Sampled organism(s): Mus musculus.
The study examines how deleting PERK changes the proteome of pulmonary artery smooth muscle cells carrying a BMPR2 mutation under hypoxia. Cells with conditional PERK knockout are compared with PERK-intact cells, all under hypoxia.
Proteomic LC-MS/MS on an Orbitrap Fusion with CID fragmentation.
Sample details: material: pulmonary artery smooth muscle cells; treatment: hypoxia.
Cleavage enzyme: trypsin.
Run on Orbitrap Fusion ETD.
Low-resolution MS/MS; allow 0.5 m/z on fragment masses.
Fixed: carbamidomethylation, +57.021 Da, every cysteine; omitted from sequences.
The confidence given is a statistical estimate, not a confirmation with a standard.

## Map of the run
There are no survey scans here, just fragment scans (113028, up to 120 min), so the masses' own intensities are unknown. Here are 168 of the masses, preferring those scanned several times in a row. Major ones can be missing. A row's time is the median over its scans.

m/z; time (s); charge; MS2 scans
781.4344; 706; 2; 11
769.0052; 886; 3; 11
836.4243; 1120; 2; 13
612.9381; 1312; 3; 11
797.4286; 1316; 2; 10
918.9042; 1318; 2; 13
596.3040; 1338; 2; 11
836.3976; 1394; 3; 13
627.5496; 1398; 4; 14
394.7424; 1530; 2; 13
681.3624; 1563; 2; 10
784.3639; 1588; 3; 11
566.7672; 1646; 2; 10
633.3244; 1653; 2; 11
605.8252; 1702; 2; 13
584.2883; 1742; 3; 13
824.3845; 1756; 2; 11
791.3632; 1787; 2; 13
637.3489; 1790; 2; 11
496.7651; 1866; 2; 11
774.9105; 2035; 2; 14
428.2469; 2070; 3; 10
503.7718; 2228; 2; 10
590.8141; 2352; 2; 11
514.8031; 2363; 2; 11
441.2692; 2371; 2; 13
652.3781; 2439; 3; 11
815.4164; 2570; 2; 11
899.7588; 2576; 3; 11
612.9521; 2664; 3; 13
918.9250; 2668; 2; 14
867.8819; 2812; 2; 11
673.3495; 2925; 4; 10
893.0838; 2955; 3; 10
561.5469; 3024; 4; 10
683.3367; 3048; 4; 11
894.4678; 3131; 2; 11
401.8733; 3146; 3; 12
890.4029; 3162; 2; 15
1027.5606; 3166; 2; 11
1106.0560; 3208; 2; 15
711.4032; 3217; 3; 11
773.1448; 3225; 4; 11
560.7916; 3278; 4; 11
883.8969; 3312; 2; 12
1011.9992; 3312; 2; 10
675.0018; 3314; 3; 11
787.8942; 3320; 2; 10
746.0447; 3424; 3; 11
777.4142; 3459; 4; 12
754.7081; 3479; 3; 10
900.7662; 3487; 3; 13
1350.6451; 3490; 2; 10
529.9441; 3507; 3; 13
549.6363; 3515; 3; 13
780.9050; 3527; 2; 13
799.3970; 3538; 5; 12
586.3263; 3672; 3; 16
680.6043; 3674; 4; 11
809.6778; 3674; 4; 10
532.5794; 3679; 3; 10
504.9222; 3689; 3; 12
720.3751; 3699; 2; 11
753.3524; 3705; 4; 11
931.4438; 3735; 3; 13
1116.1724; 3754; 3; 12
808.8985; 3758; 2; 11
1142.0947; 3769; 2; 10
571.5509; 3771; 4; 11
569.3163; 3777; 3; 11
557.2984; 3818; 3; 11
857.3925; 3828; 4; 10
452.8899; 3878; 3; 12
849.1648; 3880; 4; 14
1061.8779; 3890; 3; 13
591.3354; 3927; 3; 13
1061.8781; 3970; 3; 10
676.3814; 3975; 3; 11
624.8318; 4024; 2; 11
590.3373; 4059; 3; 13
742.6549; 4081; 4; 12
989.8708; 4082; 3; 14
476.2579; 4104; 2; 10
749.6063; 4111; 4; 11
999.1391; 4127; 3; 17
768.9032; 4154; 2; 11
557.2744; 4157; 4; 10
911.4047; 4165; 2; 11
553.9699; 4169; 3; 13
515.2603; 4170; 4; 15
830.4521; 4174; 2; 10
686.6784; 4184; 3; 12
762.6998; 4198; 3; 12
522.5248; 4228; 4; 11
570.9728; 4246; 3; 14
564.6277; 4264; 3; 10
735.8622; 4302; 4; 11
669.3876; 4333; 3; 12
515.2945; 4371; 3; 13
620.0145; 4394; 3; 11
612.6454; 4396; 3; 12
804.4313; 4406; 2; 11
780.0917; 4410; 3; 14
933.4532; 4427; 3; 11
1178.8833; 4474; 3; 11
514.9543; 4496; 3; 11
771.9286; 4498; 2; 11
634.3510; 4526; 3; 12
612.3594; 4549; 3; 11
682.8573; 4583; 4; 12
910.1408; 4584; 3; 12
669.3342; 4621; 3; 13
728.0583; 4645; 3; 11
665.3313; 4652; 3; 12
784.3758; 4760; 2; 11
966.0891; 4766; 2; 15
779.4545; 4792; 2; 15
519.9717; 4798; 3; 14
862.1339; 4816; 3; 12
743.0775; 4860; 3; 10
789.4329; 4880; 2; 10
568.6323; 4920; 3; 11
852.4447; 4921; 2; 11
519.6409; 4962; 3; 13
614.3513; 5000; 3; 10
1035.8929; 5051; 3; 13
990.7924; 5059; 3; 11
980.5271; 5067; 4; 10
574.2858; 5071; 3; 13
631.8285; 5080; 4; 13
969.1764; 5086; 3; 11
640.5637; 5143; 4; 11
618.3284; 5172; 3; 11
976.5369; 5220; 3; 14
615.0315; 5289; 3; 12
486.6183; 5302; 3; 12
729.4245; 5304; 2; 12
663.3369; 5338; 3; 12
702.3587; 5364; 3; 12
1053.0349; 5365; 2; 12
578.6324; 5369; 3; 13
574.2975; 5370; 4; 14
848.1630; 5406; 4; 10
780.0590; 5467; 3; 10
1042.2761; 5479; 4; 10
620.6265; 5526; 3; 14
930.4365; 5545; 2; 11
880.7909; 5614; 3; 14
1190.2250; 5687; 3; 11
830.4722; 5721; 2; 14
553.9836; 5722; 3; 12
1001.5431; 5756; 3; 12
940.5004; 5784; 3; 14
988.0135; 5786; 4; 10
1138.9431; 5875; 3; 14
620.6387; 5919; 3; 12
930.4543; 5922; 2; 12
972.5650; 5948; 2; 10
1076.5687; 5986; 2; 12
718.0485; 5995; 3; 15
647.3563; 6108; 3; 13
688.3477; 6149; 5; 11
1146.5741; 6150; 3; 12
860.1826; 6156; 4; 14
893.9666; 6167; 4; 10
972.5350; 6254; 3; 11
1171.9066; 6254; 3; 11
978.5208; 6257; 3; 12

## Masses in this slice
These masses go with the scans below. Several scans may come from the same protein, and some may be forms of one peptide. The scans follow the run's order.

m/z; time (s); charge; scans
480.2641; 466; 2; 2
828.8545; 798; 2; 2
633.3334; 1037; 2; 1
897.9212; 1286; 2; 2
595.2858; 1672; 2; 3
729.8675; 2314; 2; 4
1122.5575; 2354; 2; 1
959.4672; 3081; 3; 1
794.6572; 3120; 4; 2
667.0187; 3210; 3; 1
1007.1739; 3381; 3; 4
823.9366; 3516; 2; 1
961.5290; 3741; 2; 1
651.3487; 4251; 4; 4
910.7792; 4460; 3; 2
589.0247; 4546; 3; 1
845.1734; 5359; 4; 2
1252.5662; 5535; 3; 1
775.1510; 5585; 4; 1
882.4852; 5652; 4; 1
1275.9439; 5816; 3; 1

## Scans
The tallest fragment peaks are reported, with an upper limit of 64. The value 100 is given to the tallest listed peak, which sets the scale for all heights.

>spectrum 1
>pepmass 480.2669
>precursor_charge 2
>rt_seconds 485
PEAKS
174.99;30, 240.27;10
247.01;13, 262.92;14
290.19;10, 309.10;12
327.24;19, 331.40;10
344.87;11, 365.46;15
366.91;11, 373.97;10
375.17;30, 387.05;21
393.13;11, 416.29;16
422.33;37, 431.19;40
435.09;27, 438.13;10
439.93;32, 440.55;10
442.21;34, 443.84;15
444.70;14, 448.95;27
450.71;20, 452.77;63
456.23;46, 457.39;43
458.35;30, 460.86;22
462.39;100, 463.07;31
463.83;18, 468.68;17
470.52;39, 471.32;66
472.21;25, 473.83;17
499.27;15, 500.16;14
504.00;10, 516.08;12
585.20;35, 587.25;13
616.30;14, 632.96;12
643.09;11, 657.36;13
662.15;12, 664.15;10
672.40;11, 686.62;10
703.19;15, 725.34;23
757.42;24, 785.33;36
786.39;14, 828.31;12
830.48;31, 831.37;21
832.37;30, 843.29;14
Assignments: 174.99 (y1 +R), 375.17 (y3 +SL), 431.19 (y7²⁺), 327.24 (b3 +VAR), 456.23 (b4 +E), 585.20 (b5 +E), 785.33 (b7 +SL), 309.10 (b3-H2O), 438.13 (b4-H2O), 471.32 (precursor-H2O²⁺), 786.39 (b7+i)
Likeliest peptide: VAREESLR - almost certain, 99%
From: Mitochondrial dicarboxylate carrier (Slc25a10, Q9QZD8)

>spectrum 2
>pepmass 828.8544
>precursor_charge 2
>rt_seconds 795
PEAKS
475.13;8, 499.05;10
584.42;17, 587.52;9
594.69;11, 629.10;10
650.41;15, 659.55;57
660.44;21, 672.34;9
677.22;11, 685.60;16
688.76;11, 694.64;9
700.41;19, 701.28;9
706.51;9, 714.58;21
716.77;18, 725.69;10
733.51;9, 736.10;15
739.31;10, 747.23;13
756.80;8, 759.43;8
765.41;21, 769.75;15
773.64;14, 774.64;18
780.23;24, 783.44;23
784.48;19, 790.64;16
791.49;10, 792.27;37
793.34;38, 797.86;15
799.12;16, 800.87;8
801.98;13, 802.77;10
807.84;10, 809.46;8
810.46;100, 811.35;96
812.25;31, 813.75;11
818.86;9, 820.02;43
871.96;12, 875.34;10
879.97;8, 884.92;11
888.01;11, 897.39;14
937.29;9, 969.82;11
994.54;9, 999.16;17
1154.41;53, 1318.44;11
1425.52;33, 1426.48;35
Assignments: -
Likeliest peptide: unknown

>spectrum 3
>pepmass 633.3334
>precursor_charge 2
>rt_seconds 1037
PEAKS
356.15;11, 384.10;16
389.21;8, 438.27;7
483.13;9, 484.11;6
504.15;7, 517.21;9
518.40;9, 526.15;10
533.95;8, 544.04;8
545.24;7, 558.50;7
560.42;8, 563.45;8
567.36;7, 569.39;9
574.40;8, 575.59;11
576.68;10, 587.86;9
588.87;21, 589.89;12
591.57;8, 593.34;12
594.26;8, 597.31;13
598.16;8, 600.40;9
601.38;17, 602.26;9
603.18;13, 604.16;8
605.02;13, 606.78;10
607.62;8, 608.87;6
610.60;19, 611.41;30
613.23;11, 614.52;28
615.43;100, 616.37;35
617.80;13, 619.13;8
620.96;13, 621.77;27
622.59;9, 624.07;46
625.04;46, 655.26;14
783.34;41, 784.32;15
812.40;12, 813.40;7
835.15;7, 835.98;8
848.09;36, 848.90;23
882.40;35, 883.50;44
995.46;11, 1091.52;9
Assignments: 526.15 (y4), 655.26 (y5 +E), 783.34 (y6 +Q), 882.40 (y7 +V), 995.46 (y8 +L), 533.95 (y9²⁺ +A), 569.39 (y10²⁺ +A), 384.10 (b5), 483.13 (b6 +V), 611.41 (b7 +Q), 1091.52 (b11), 593.34 (b7-H2O), 356.15 (a5), 624.07 (precursor-H2O²⁺), 784.32 (y6+i)
Likeliest peptide: AGAALVQEDHVR - almost certain, 99%
From: Macrophage-expressed gene 1 protein (Mpeg1, A1L314)

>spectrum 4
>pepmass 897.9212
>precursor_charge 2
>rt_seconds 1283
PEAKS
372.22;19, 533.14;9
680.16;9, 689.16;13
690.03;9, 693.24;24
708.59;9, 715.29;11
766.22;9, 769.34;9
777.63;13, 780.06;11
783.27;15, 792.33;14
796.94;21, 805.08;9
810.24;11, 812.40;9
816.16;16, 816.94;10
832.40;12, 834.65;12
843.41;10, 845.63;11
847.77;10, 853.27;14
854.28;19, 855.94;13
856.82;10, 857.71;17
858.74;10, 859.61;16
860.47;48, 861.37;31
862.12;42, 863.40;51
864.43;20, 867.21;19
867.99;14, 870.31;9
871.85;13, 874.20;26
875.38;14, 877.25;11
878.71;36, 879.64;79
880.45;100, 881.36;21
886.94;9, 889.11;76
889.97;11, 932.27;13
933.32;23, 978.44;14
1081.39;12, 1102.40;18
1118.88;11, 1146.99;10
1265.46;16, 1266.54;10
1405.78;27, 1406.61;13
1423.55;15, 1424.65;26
Assignments: 372.22 (y3 +PQK), 693.24 (y6 +YGT), 792.33 (y7 +V), 863.40 (y8 +A), 978.44 (y9 +D), 533.14 (b4), 689.16 (b5 +R), 932.27 (b7 +KD), 1102.40 (b9 +AV), 1265.46 (b10 +Y), 1423.55 (b12 +GT), 889.11 (precursor-H2O²⁺), 864.43 (y8+i), 1266.54 (b10+i)
Likeliest peptide: (ac)-MEDDRKDAVYGTPQK - almost certain, 99%
From: Isoform 2 of Choline transporter-like protein 2 (Slc44a2, Q8BY89-2) (or a close relative)

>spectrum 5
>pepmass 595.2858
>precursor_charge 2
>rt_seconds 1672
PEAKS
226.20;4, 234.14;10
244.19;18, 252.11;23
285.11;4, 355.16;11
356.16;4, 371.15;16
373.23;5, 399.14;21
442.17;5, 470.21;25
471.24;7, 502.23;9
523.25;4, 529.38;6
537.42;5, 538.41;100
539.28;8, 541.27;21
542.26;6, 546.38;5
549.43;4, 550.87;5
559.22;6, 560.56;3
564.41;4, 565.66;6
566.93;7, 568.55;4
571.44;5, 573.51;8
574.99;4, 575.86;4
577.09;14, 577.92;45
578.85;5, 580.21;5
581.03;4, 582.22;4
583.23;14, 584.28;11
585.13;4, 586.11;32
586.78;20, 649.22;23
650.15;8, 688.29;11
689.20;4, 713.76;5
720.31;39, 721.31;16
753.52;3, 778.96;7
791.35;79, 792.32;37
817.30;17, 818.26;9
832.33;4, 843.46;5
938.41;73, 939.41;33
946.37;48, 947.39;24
Assignments: 244.19 (y2 +PK), 373.23 (y3 +E), 502.23 (y4 +E), 649.22 (y5 +F), 720.31 (y6 +A), 791.35 (y7 +A), 938.41 (y8 +F), 538.41 (y9²⁺ +H), 252.11 (b3 +GGH), 399.14 (b4 +F), 470.21 (b5 +A), 541.27 (b6 +A), 688.29 (b7 +F), 817.30 (b8 +E), 946.37 (b9 +E), 226.20 (y2-H2O), 355.16 (y3-H2O), 234.14 (b3-H2O), 523.25 (b6-H2O), 371.15 (a4), 442.17 (a5), 586.11 (precursor-H2O²⁺), 471.24 (b5+i), 542.26 (b6+i), 650.15 (y5+i), 689.20 (b7+i), 721.31 (y6+i), 792.32 (y7+i), 818.26 (b8+i), 939.41 (y8+i), 947.39 (b9+i)
Likeliest peptide: GGHFAAFEEPK - almost certain, 99%
From: Epoxide hydrolase 1 (Ephx1, Q9D379)

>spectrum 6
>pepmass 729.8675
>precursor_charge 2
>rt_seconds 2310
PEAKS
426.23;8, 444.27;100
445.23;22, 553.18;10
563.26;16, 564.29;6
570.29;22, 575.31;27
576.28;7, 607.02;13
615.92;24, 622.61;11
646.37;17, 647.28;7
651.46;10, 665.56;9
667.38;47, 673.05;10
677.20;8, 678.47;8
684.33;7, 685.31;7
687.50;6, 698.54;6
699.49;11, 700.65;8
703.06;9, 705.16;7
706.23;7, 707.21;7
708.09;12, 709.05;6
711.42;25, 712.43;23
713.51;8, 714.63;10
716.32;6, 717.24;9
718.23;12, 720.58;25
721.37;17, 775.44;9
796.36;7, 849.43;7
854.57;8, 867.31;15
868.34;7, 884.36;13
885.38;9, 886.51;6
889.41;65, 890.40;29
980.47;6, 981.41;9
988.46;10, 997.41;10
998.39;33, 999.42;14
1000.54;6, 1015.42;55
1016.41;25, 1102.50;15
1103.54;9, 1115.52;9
Assignments: 444.27 (y4), 575.31 (y5 +M), 646.37 (y6 +A), 775.44 (y7 +E), 889.41 (y8 +N), 988.46 (y9 +V), 1102.50 (y10 +N), 615.92 (y11²⁺ +Q), 570.29 (b5), 684.33 (b6 +N), 884.36 (b8 +EA), 1015.42 (b9 +M), 426.23 (y4-H2O), 553.18 (b5-NH3), 667.38 (b6-NH3), 796.36 (b7-NH3), 867.31 (b8-NH3), 997.41 (b9-H2O), 998.39 (b9-NH3), 576.28 (y5+i), 647.28 (y6+i), 868.34 (b8-NH3+i), 885.38 (b8+i), 890.40 (y8+i), 999.42 (b9-NH3+i), 1016.41 (b9+i), 1103.54 (y10+i)
Likeliest peptide: LDQNVNEAMPSLK - almost certain, 99%
From: Keratinocyte-associated transmembrane protein 2 (Kct2, Q8K201) (or a close relative)

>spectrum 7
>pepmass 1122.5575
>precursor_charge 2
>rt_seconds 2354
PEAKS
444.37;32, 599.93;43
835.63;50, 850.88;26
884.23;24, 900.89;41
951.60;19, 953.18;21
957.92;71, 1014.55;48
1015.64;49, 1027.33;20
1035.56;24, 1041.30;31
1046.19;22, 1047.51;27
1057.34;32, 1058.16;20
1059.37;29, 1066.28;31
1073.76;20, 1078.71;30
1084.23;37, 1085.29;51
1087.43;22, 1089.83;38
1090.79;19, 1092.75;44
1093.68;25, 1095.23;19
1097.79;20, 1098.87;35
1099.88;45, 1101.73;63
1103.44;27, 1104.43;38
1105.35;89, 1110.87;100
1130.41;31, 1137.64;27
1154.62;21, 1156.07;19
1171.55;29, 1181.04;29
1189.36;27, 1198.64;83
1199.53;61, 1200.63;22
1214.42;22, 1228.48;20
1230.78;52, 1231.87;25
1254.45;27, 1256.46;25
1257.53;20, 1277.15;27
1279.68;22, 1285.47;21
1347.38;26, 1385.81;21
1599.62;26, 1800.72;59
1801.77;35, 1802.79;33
Assignments: 444.37 (y4), 1230.78 (y11), 957.92 (y16²⁺), 1014.55 (b8), 1256.46 (b10 +QN), 835.63 (b14²⁺), 1800.72 (b15 +M), 1231.87 (y11+i), 1257.53 (b10+i), 1801.77 (b15+i)
Likeliest peptide: TVEYHRLDQNVNEAMPSLK - highly likely, 90%
From: Keratinocyte-associated transmembrane protein 2 (Kct2, Q8K201) (or a close relative)

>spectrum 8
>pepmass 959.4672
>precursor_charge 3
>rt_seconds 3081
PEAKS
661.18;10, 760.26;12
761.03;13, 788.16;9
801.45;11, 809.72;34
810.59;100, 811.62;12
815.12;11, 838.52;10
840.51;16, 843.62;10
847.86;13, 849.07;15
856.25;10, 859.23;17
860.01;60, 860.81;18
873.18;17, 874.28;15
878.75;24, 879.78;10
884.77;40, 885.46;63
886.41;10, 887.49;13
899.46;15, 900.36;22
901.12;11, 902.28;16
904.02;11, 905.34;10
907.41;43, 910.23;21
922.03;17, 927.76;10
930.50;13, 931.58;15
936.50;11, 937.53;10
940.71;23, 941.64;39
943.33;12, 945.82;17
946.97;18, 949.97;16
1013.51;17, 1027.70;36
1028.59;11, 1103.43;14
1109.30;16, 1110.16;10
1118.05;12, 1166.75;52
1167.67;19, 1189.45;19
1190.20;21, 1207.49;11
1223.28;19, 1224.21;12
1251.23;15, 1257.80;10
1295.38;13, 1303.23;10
Assignments: 788.16 (y14²⁺), 1027.70 (y19²⁺), 1109.30 (y20²⁺ +Y), 1166.75 (y21²⁺ +D), 1223.28 (y22²⁺ +I), 1303.23 (y23²⁺ +C), 907.41 (y24³⁺ +N(deam))
Likeliest peptide: GVN(deam)CIDYYSGGDKPYLISGADDRLVK - about even, 45%; alternatively GVNCIDYYSGGDKPYLISGADDRLVK via the M+1 peak - less likely, 30%
From: Coatomer subunit beta' (Copb2, O55029), if the peptide is right

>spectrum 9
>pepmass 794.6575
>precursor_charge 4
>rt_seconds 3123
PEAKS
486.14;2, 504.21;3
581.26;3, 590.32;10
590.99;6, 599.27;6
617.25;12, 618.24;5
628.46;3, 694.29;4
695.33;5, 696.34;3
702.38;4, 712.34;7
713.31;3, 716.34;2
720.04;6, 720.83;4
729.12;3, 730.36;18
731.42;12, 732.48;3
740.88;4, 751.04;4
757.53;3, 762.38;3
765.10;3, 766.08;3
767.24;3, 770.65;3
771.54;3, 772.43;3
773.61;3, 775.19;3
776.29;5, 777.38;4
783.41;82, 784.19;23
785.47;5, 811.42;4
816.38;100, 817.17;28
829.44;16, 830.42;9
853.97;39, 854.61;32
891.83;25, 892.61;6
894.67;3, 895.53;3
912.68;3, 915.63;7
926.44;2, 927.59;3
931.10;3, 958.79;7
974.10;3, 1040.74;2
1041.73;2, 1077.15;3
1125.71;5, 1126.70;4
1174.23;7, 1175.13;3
Assignments: 590.32 (y11²⁺), 783.41 (y22³⁺), 816.38 (y23³⁺ +V), 853.97 (y24³⁺ +I), 891.83 (y25³⁺ +L), 504.21 (b5), 617.25 (b6 +L), 730.36 (b7 +I), 829.44 (b8 +V), 926.44 (b9 +P), 618.24 (b6+i), 830.42 (b8+i)
Likeliest peptide: SSEEALIVPPDAVAVDCKDPGDVVPVGQRR - highly likely, 90%
From: Integral membrane protein 2B (Itm2b, O89051)

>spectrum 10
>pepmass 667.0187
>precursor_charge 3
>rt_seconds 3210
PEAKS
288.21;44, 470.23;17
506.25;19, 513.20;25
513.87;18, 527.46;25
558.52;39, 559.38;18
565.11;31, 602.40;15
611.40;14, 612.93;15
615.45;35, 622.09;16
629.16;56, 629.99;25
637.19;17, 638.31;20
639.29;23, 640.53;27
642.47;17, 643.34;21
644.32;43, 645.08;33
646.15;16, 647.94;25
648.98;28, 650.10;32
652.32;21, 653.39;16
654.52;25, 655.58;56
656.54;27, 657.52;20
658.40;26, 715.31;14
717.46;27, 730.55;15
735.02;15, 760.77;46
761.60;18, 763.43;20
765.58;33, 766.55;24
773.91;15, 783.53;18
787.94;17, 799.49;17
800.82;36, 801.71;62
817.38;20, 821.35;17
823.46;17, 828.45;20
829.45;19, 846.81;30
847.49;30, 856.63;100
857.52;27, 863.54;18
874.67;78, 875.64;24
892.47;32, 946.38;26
Against scan 5, this peptide measures about 809.48 Da heavier. Shared peaks include scan 5's b5, b8 and b9.
Assignments: 288.21 (y2 +IR), 602.40 (y5 +AQD), 715.31 (y6 +L), 828.45 (y7 +L), 527.46 (y9²⁺ +PK), 765.58 (y13²⁺), 800.82 (y14²⁺ +A), 874.67 (y15²⁺ +F), 629.16 (y16³⁺ +H), 470.23 (b5), 817.38 (b8 +AFE), 946.38 (b9 +E), 735.02 (b14²⁺), 856.63 (b16²⁺ +QD)
Likeliest peptide: GGHFAAFEEPKLLAQDIR - almost certain, 99%
From: Epoxide hydrolase 1 (Ephx1, Q9D379)

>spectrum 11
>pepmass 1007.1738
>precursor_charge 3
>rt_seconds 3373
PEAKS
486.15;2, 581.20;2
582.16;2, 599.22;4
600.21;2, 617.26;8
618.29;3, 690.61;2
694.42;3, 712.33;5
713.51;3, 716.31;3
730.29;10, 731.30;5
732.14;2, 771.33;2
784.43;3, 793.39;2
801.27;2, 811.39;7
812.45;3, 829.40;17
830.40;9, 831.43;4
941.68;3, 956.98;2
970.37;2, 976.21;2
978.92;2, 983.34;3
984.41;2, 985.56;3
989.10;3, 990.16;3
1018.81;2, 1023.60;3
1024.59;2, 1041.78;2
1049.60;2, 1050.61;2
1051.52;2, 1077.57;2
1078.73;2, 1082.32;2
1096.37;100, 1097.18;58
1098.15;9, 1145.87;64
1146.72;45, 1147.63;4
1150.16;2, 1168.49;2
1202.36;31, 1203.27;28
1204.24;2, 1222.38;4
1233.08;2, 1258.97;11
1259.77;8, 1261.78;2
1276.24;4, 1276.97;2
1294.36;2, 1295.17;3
Relative to scan 9, the neutral mass is about 156.10 Da lighter. Shared peaks include that scan's b6, b7 and b8.
Assignments: 1096.37 (y21²⁺), 1145.87 (y22²⁺ +V), 1202.36 (y23²⁺ +I), 1258.97 (y24²⁺ +L), 1294.36 (y25²⁺ +A), 617.26 (b6), 730.29 (b7 +I), 829.40 (b8 +V), 599.22 (b6-H2O), 712.33 (b7-H2O), 811.39 (b8-H2O), 600.21 (b6-H2O+i), 618.29 (b6+i), 713.51 (b7-H2O+i), 731.30 (b7+i), 812.45 (b8-H2O+i), 830.40 (b8+i)
Likeliest peptide: SSEEALIVPPDAVAVDCKDPGDVVPVGQR - highly likely, 90%
From: Integral membrane protein 2B (Itm2b, O89051)

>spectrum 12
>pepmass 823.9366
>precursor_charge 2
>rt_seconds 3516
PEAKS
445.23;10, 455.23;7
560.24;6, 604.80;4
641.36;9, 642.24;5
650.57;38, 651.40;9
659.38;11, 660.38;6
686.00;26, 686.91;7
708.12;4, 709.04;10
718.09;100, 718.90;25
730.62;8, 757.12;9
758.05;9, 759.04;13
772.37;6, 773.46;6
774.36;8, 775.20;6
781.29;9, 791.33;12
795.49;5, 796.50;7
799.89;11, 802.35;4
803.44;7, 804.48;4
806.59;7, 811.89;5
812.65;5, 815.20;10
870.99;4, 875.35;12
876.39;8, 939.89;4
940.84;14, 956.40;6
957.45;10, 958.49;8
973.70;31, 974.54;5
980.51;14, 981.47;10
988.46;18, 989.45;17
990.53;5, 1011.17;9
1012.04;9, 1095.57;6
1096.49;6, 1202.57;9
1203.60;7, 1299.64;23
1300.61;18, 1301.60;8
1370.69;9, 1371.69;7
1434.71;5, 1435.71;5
Assignments: 560.24 (y5), 774.36 (y7 +DV), 875.35 (y8 +T), 650.57 (y12²⁺), 1370.69 (y13 +A), 686.00 (y13²⁺), 772.37 (b7), 641.36 (b6-H2O), 445.23 (y4 or b4), 659.38 (b6 or y6), 988.46 (y9 or b9), 1202.57 (y11 or b11), 1299.64 (y12 or b12), 815.20 (precursor-H2O²⁺), 876.39 (y8+i), 1371.69 (y13+i)
Likeliest peptide: YLAPTILTDVDPNSK - almost certain, 99%
From: Aldehyde dehydrogenase family 3 member A2 (Aldh3a2, P47740)

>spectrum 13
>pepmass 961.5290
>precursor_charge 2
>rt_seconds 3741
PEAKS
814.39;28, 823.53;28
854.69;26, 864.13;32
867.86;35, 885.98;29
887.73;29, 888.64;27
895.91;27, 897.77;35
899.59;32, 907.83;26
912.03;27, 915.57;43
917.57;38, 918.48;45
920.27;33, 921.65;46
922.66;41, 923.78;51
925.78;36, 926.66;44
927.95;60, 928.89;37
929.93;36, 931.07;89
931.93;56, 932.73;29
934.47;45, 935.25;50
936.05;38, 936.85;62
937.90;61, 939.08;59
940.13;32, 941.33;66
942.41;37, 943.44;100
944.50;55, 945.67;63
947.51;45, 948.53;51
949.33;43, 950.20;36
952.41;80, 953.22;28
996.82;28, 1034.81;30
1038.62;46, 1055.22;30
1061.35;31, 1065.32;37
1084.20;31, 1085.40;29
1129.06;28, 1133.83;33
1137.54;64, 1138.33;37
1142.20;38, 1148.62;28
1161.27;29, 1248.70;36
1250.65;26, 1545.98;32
Assignments: 823.53 (y7), 1137.54 (y10 +NSI), 1250.65 (y11 +L), 854.69 (y15²⁺), 899.59 (b8), 952.41 (precursor-H2O²⁺)
Likeliest peptide: TLLSEKLNSIEFADTIK - highly likely, 90%
From: Transferrin receptor protein 1 (Tfrc, Q62351)

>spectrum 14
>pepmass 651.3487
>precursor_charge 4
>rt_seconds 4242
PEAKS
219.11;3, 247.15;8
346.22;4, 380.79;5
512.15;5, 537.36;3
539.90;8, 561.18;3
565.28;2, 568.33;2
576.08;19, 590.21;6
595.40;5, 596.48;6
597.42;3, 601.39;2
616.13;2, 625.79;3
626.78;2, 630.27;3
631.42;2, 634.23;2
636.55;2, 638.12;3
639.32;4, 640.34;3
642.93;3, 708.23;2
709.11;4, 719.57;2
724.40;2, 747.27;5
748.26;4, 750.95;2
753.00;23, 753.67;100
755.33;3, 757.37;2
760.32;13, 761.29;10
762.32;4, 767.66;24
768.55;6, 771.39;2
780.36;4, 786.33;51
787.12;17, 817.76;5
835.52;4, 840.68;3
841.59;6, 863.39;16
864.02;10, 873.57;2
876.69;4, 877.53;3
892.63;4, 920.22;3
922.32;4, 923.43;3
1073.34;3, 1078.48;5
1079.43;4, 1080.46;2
Assignments: 786.33 (y6), 767.66 (y13²⁺), 753.00 (y20³⁺), 247.15 (b2 +VF), 346.22 (b3 +V), 601.39 (b6 +PTG), 922.32 (b9 +YSA), 873.57 (b16²⁺), 219.11 (a2), 923.43 (b9+i)
Likeliest peptide: VFVPTGYSAFPSEILHAPEKWVK - almost certain, 99%
From: Epoxide hydrolase 1 (Ephx1, Q9D379)

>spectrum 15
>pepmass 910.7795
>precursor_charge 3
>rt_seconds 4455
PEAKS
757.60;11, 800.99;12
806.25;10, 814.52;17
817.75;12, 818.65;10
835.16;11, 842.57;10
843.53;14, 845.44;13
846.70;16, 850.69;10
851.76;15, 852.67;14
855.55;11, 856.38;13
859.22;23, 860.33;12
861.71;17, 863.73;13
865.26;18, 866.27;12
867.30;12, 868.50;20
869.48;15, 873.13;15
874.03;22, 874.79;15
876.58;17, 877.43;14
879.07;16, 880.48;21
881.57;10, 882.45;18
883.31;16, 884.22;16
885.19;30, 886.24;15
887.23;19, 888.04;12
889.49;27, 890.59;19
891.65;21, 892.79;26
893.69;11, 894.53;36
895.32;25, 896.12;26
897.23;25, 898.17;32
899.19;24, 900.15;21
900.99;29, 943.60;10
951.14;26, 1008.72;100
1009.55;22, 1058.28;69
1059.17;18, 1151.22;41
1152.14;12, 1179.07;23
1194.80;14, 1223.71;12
Assignments: 757.60 (y13²⁺), 814.52 (y14²⁺ +N), 894.53 (y15²⁺ +C), 951.14 (y16²⁺ +I), 1008.72 (y17²⁺ +D), 1058.28 (y18²⁺ +V), 1151.22 (y19²⁺ +W), 1194.80 (y20²⁺ +S), 943.60 (b9), 880.48 (b16²⁺)
Likeliest peptide: GVEGSWVDICNNPAMEAEILKEIR - highly likely, 90%
From: Long-chain-fatty-acid--CoA ligase 4 (Acsl4, Q9QUJ7)

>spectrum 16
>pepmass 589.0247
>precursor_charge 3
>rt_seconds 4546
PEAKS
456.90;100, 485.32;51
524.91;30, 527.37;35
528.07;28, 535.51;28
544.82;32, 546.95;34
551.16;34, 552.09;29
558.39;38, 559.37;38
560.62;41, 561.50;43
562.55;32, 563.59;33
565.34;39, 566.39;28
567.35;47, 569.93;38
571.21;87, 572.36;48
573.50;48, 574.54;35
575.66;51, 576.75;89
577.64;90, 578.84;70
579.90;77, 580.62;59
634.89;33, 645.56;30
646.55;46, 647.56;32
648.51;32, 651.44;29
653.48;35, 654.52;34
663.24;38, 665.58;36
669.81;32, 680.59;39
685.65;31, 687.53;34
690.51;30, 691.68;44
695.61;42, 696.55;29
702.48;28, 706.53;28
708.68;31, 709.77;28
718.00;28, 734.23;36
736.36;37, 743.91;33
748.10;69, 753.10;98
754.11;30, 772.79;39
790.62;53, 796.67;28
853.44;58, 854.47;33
Assignments: 456.90 (y8²⁺), 634.89 (y11²⁺ +EKV), 691.68 (y12²⁺ +L), 748.10 (y13²⁺ +L), 853.44 (b8), 646.55 (b12²⁺), 854.47 (b8+i)
Likeliest peptide: GNVLLEKVPEIVSVLR - almost certain, 99%
From: Maestro heat-like repeat-containing protein family member 1 (Mroh1, E0CZ22)

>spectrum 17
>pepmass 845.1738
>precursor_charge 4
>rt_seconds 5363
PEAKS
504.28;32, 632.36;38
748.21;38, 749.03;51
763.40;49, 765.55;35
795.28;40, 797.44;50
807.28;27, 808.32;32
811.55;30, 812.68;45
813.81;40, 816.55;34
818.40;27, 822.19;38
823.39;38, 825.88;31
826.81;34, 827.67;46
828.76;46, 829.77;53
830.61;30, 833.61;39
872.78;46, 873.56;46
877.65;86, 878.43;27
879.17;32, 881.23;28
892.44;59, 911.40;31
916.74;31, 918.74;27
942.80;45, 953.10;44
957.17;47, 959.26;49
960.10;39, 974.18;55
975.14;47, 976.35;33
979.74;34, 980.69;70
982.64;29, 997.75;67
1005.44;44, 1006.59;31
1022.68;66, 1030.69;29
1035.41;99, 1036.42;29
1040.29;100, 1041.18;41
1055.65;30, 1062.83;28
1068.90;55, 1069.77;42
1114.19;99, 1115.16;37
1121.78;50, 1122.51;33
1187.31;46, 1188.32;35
Assignments: 504.28 (y4), 632.36 (y5 +Q), 763.40 (y6 +M), 892.44 (y7 +E), 1005.44 (y8 +L), 1022.68 (b9), 877.65 (b14²⁺), 1040.29 (b17²⁺ +PVE), 1121.78 (b18²⁺ +Y), 1187.31 (b19²⁺ +M), 1006.59 (y8+i)
Likeliest peptide: VRPDTIIQVWREEMPVEYMLEMQDITR - almost certain, 99%
From: Beta-hexosaminidase subunit alpha (Hexa, P29416)

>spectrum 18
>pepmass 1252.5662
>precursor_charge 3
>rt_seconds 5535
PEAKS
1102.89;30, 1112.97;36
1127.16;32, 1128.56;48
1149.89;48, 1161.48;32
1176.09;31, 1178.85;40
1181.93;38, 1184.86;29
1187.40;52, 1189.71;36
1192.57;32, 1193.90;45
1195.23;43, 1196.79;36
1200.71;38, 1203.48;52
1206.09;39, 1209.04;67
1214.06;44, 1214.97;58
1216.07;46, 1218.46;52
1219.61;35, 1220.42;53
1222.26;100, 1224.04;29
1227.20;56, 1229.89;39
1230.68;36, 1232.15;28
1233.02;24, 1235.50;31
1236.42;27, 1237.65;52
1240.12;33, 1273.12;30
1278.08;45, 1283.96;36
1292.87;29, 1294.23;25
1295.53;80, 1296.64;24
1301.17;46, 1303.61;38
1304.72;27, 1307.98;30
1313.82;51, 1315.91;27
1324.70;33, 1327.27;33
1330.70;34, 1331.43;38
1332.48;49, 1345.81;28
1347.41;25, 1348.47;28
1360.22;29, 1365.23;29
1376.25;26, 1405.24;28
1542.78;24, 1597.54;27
Assignments: 1203.48 (y11), 1332.48 (y12 +E), 1214.06 (y21²⁺)
Likeliest peptide: PRCSAEEGPSEEVAEEKSYQCELTVDDVM(ox)PAVK - about even, 40%; alternatively ATDGSLQSEDWALNMEICDIINETEEGPKDAFR via the M+1 peak - less likely, 5%

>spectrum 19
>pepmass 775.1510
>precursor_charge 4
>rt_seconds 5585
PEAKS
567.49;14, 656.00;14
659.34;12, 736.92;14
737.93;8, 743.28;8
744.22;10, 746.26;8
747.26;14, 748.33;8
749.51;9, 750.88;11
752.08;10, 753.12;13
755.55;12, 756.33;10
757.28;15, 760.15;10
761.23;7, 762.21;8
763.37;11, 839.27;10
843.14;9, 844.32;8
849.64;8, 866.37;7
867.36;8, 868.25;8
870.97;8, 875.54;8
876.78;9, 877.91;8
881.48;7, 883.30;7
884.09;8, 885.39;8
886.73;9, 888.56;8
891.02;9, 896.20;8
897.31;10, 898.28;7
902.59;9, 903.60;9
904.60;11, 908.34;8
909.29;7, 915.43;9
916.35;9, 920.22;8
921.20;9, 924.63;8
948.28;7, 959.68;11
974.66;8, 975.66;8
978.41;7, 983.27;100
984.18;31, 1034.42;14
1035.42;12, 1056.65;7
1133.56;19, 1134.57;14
Assignments: 659.34 (y5), 885.39 (y7 +LL), 983.27 (y17²⁺), 1034.42 (b9), 1133.56 (b10 +V), 884.09 (y15²⁺ or b16-H2O²⁺), 1035.42 (b9+i), 1134.57 (b10+i)
Likeliest peptide: VMSEMLTELVPTQVEPADLELLQELNR - about even, 60%
From: Target of Myb1 membrane trafficking protein (Tom1, O88746), if the peptide is right

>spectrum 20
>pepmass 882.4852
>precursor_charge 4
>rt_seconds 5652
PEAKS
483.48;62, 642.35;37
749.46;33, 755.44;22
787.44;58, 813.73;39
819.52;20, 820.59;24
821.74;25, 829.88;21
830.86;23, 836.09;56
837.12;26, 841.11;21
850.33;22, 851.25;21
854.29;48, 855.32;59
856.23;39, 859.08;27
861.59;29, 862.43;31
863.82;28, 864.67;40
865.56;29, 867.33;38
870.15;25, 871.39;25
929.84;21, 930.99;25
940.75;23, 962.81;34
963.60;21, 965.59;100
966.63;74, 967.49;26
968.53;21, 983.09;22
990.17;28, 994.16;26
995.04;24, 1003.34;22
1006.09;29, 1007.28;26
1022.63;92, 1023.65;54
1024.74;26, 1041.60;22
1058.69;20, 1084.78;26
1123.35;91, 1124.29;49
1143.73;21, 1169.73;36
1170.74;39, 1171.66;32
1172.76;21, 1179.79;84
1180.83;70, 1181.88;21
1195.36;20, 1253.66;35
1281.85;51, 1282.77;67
Assignments: 642.35 (y6), 755.44 (y7 +L), 965.59 (y9 +PI), 483.48 (y9²⁺), 1022.63 (y10 +G), 1169.73 (y11 +F), 1282.77 (y12 +I), 864.67 (b16²⁺), 929.84 (b17²⁺ +M), 994.16 (b18²⁺ +Q), 1058.69 (b19²⁺ +E), 1123.35 (b20²⁺ +E), 1179.79 (b21²⁺ +I), 1281.85 (b23²⁺ +FG), 966.63 (y9+i), 1023.65 (y10+i)
Likeliest peptide: YLAPTILTDVDPNSKVMQEEIFGPILPIVSVK - highly likely, 90%
From: Aldehyde dehydrogenase family 3 member A2 (Aldh3a2, P47740)

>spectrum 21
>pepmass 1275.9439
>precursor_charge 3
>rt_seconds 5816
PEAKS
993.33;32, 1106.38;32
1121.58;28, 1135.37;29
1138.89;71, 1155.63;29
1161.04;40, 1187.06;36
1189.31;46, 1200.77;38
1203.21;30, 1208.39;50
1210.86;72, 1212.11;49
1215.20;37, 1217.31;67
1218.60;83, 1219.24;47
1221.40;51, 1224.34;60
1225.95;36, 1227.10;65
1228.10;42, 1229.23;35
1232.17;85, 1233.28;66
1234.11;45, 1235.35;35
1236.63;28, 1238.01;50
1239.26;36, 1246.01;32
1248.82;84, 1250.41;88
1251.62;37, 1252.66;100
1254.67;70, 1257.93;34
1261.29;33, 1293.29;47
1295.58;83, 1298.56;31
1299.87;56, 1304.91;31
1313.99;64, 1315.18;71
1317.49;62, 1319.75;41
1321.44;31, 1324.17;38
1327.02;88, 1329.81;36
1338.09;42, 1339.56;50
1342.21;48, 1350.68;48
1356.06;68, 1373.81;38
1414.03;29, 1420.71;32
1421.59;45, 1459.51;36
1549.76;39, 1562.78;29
Assignments: 993.33 (y8), 1121.58 (y9 +Q), 1420.71 (y12 +AVE), 1549.76 (y13 +E), 1187.06 (y20²⁺), 1203.21 (b21²⁺)
Likeliest peptide: ATPPQIVNGNHYCGDYELFVEAVEQDTLQEFLK via the M+1 peak - about even, 50%
From: SH3 domain-binding glutamic acid-rich-like protein 3 (Sh3bgrl3, Q91VW3), if the peptide is right

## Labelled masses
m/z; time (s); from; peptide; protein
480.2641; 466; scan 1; VAREESLR; Slc25a10
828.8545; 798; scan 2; unassigned; -
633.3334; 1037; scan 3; AGAALVQEDHVR; Mpeg1
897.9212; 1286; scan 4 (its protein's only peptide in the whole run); (ac)-MEDDRKDAVYGTPQK; Slc44a2 (or a close relative) (rests on one peptide)
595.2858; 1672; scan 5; GGHFAAFEEPK; Ephx1
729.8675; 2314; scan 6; LDQNVNEAMPSLK; Kct2 (or a close relative)
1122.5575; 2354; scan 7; TVEYHRLDQNVNEAMPSLK; Kct2 (or a close relative)
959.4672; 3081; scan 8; GVN(deam)CIDYYSGGDKPYLISGADDRLVK (only a guess); Copb2, if the peptide is right
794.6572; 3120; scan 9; SSEEALIVPPDAVAVDCKDPGDVVPVGQRR; Itm2b
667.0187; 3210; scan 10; GGHFAAFEEPKLLAQDIR; Ephx1
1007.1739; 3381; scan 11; SSEEALIVPPDAVAVDCKDPGDVVPVGQR; Itm2b
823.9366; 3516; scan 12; YLAPTILTDVDPNSK; Aldh3a2
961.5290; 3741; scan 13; TLLSEKLNSIEFADTIK; Tfrc
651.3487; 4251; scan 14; VFVPTGYSAFPSEILHAPEKWVK; Ephx1
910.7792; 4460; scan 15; GVEGSWVDICNNPAMEAEILKEIR; Acsl4
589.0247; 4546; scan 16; GNVLLEKVPEIVSVLR; Mroh1
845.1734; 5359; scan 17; VRPDTIIQVWREEMPVEYMLEMQDITR; Hexa
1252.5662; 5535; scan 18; PRCSAEEGPSEEVAEEKSYQCELTVDDVM(ox)PAVK (only a guess); -
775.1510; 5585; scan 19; VMSEMLTELVPTQVEPADLELLQELNR (uncertain); Tom1, if the peptide is right
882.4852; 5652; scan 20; YLAPTILTDVDPNSKVMQEEIFGPILPIVSVK; Aldh3a2
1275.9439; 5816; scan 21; ATPPQIVNGNHYCGDYELFVEAVEQDTLQEFLK via the M+1 peak (uncertain); Sh3bgrl3, if the peptide is right

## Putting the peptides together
- Scans 5, 10 and 14: 3 peptides of Epoxide hydrolase 1 (Ephx1, Q9D379). These scans cover residues 392-414 and 429-446 of its 455 residues.
- Scans 6 and 7: 2 peptides of Keratinocyte-associated transmembrane protein 2 (Kct2, Q8K201). These scans cover residues 234-252 of its 259 residues.
- Scans 9 and 11: 2 peptides of Integral membrane protein 2B (Itm2b, O89051). These scans cover residues 22-51 of its 266 residues.
- Scans 12 and 20: 2 peptides of Aldehyde dehydrogenase family 3 member A2 (Aldh3a2, P47740). These scans cover residues 312-343 of its 484 residues.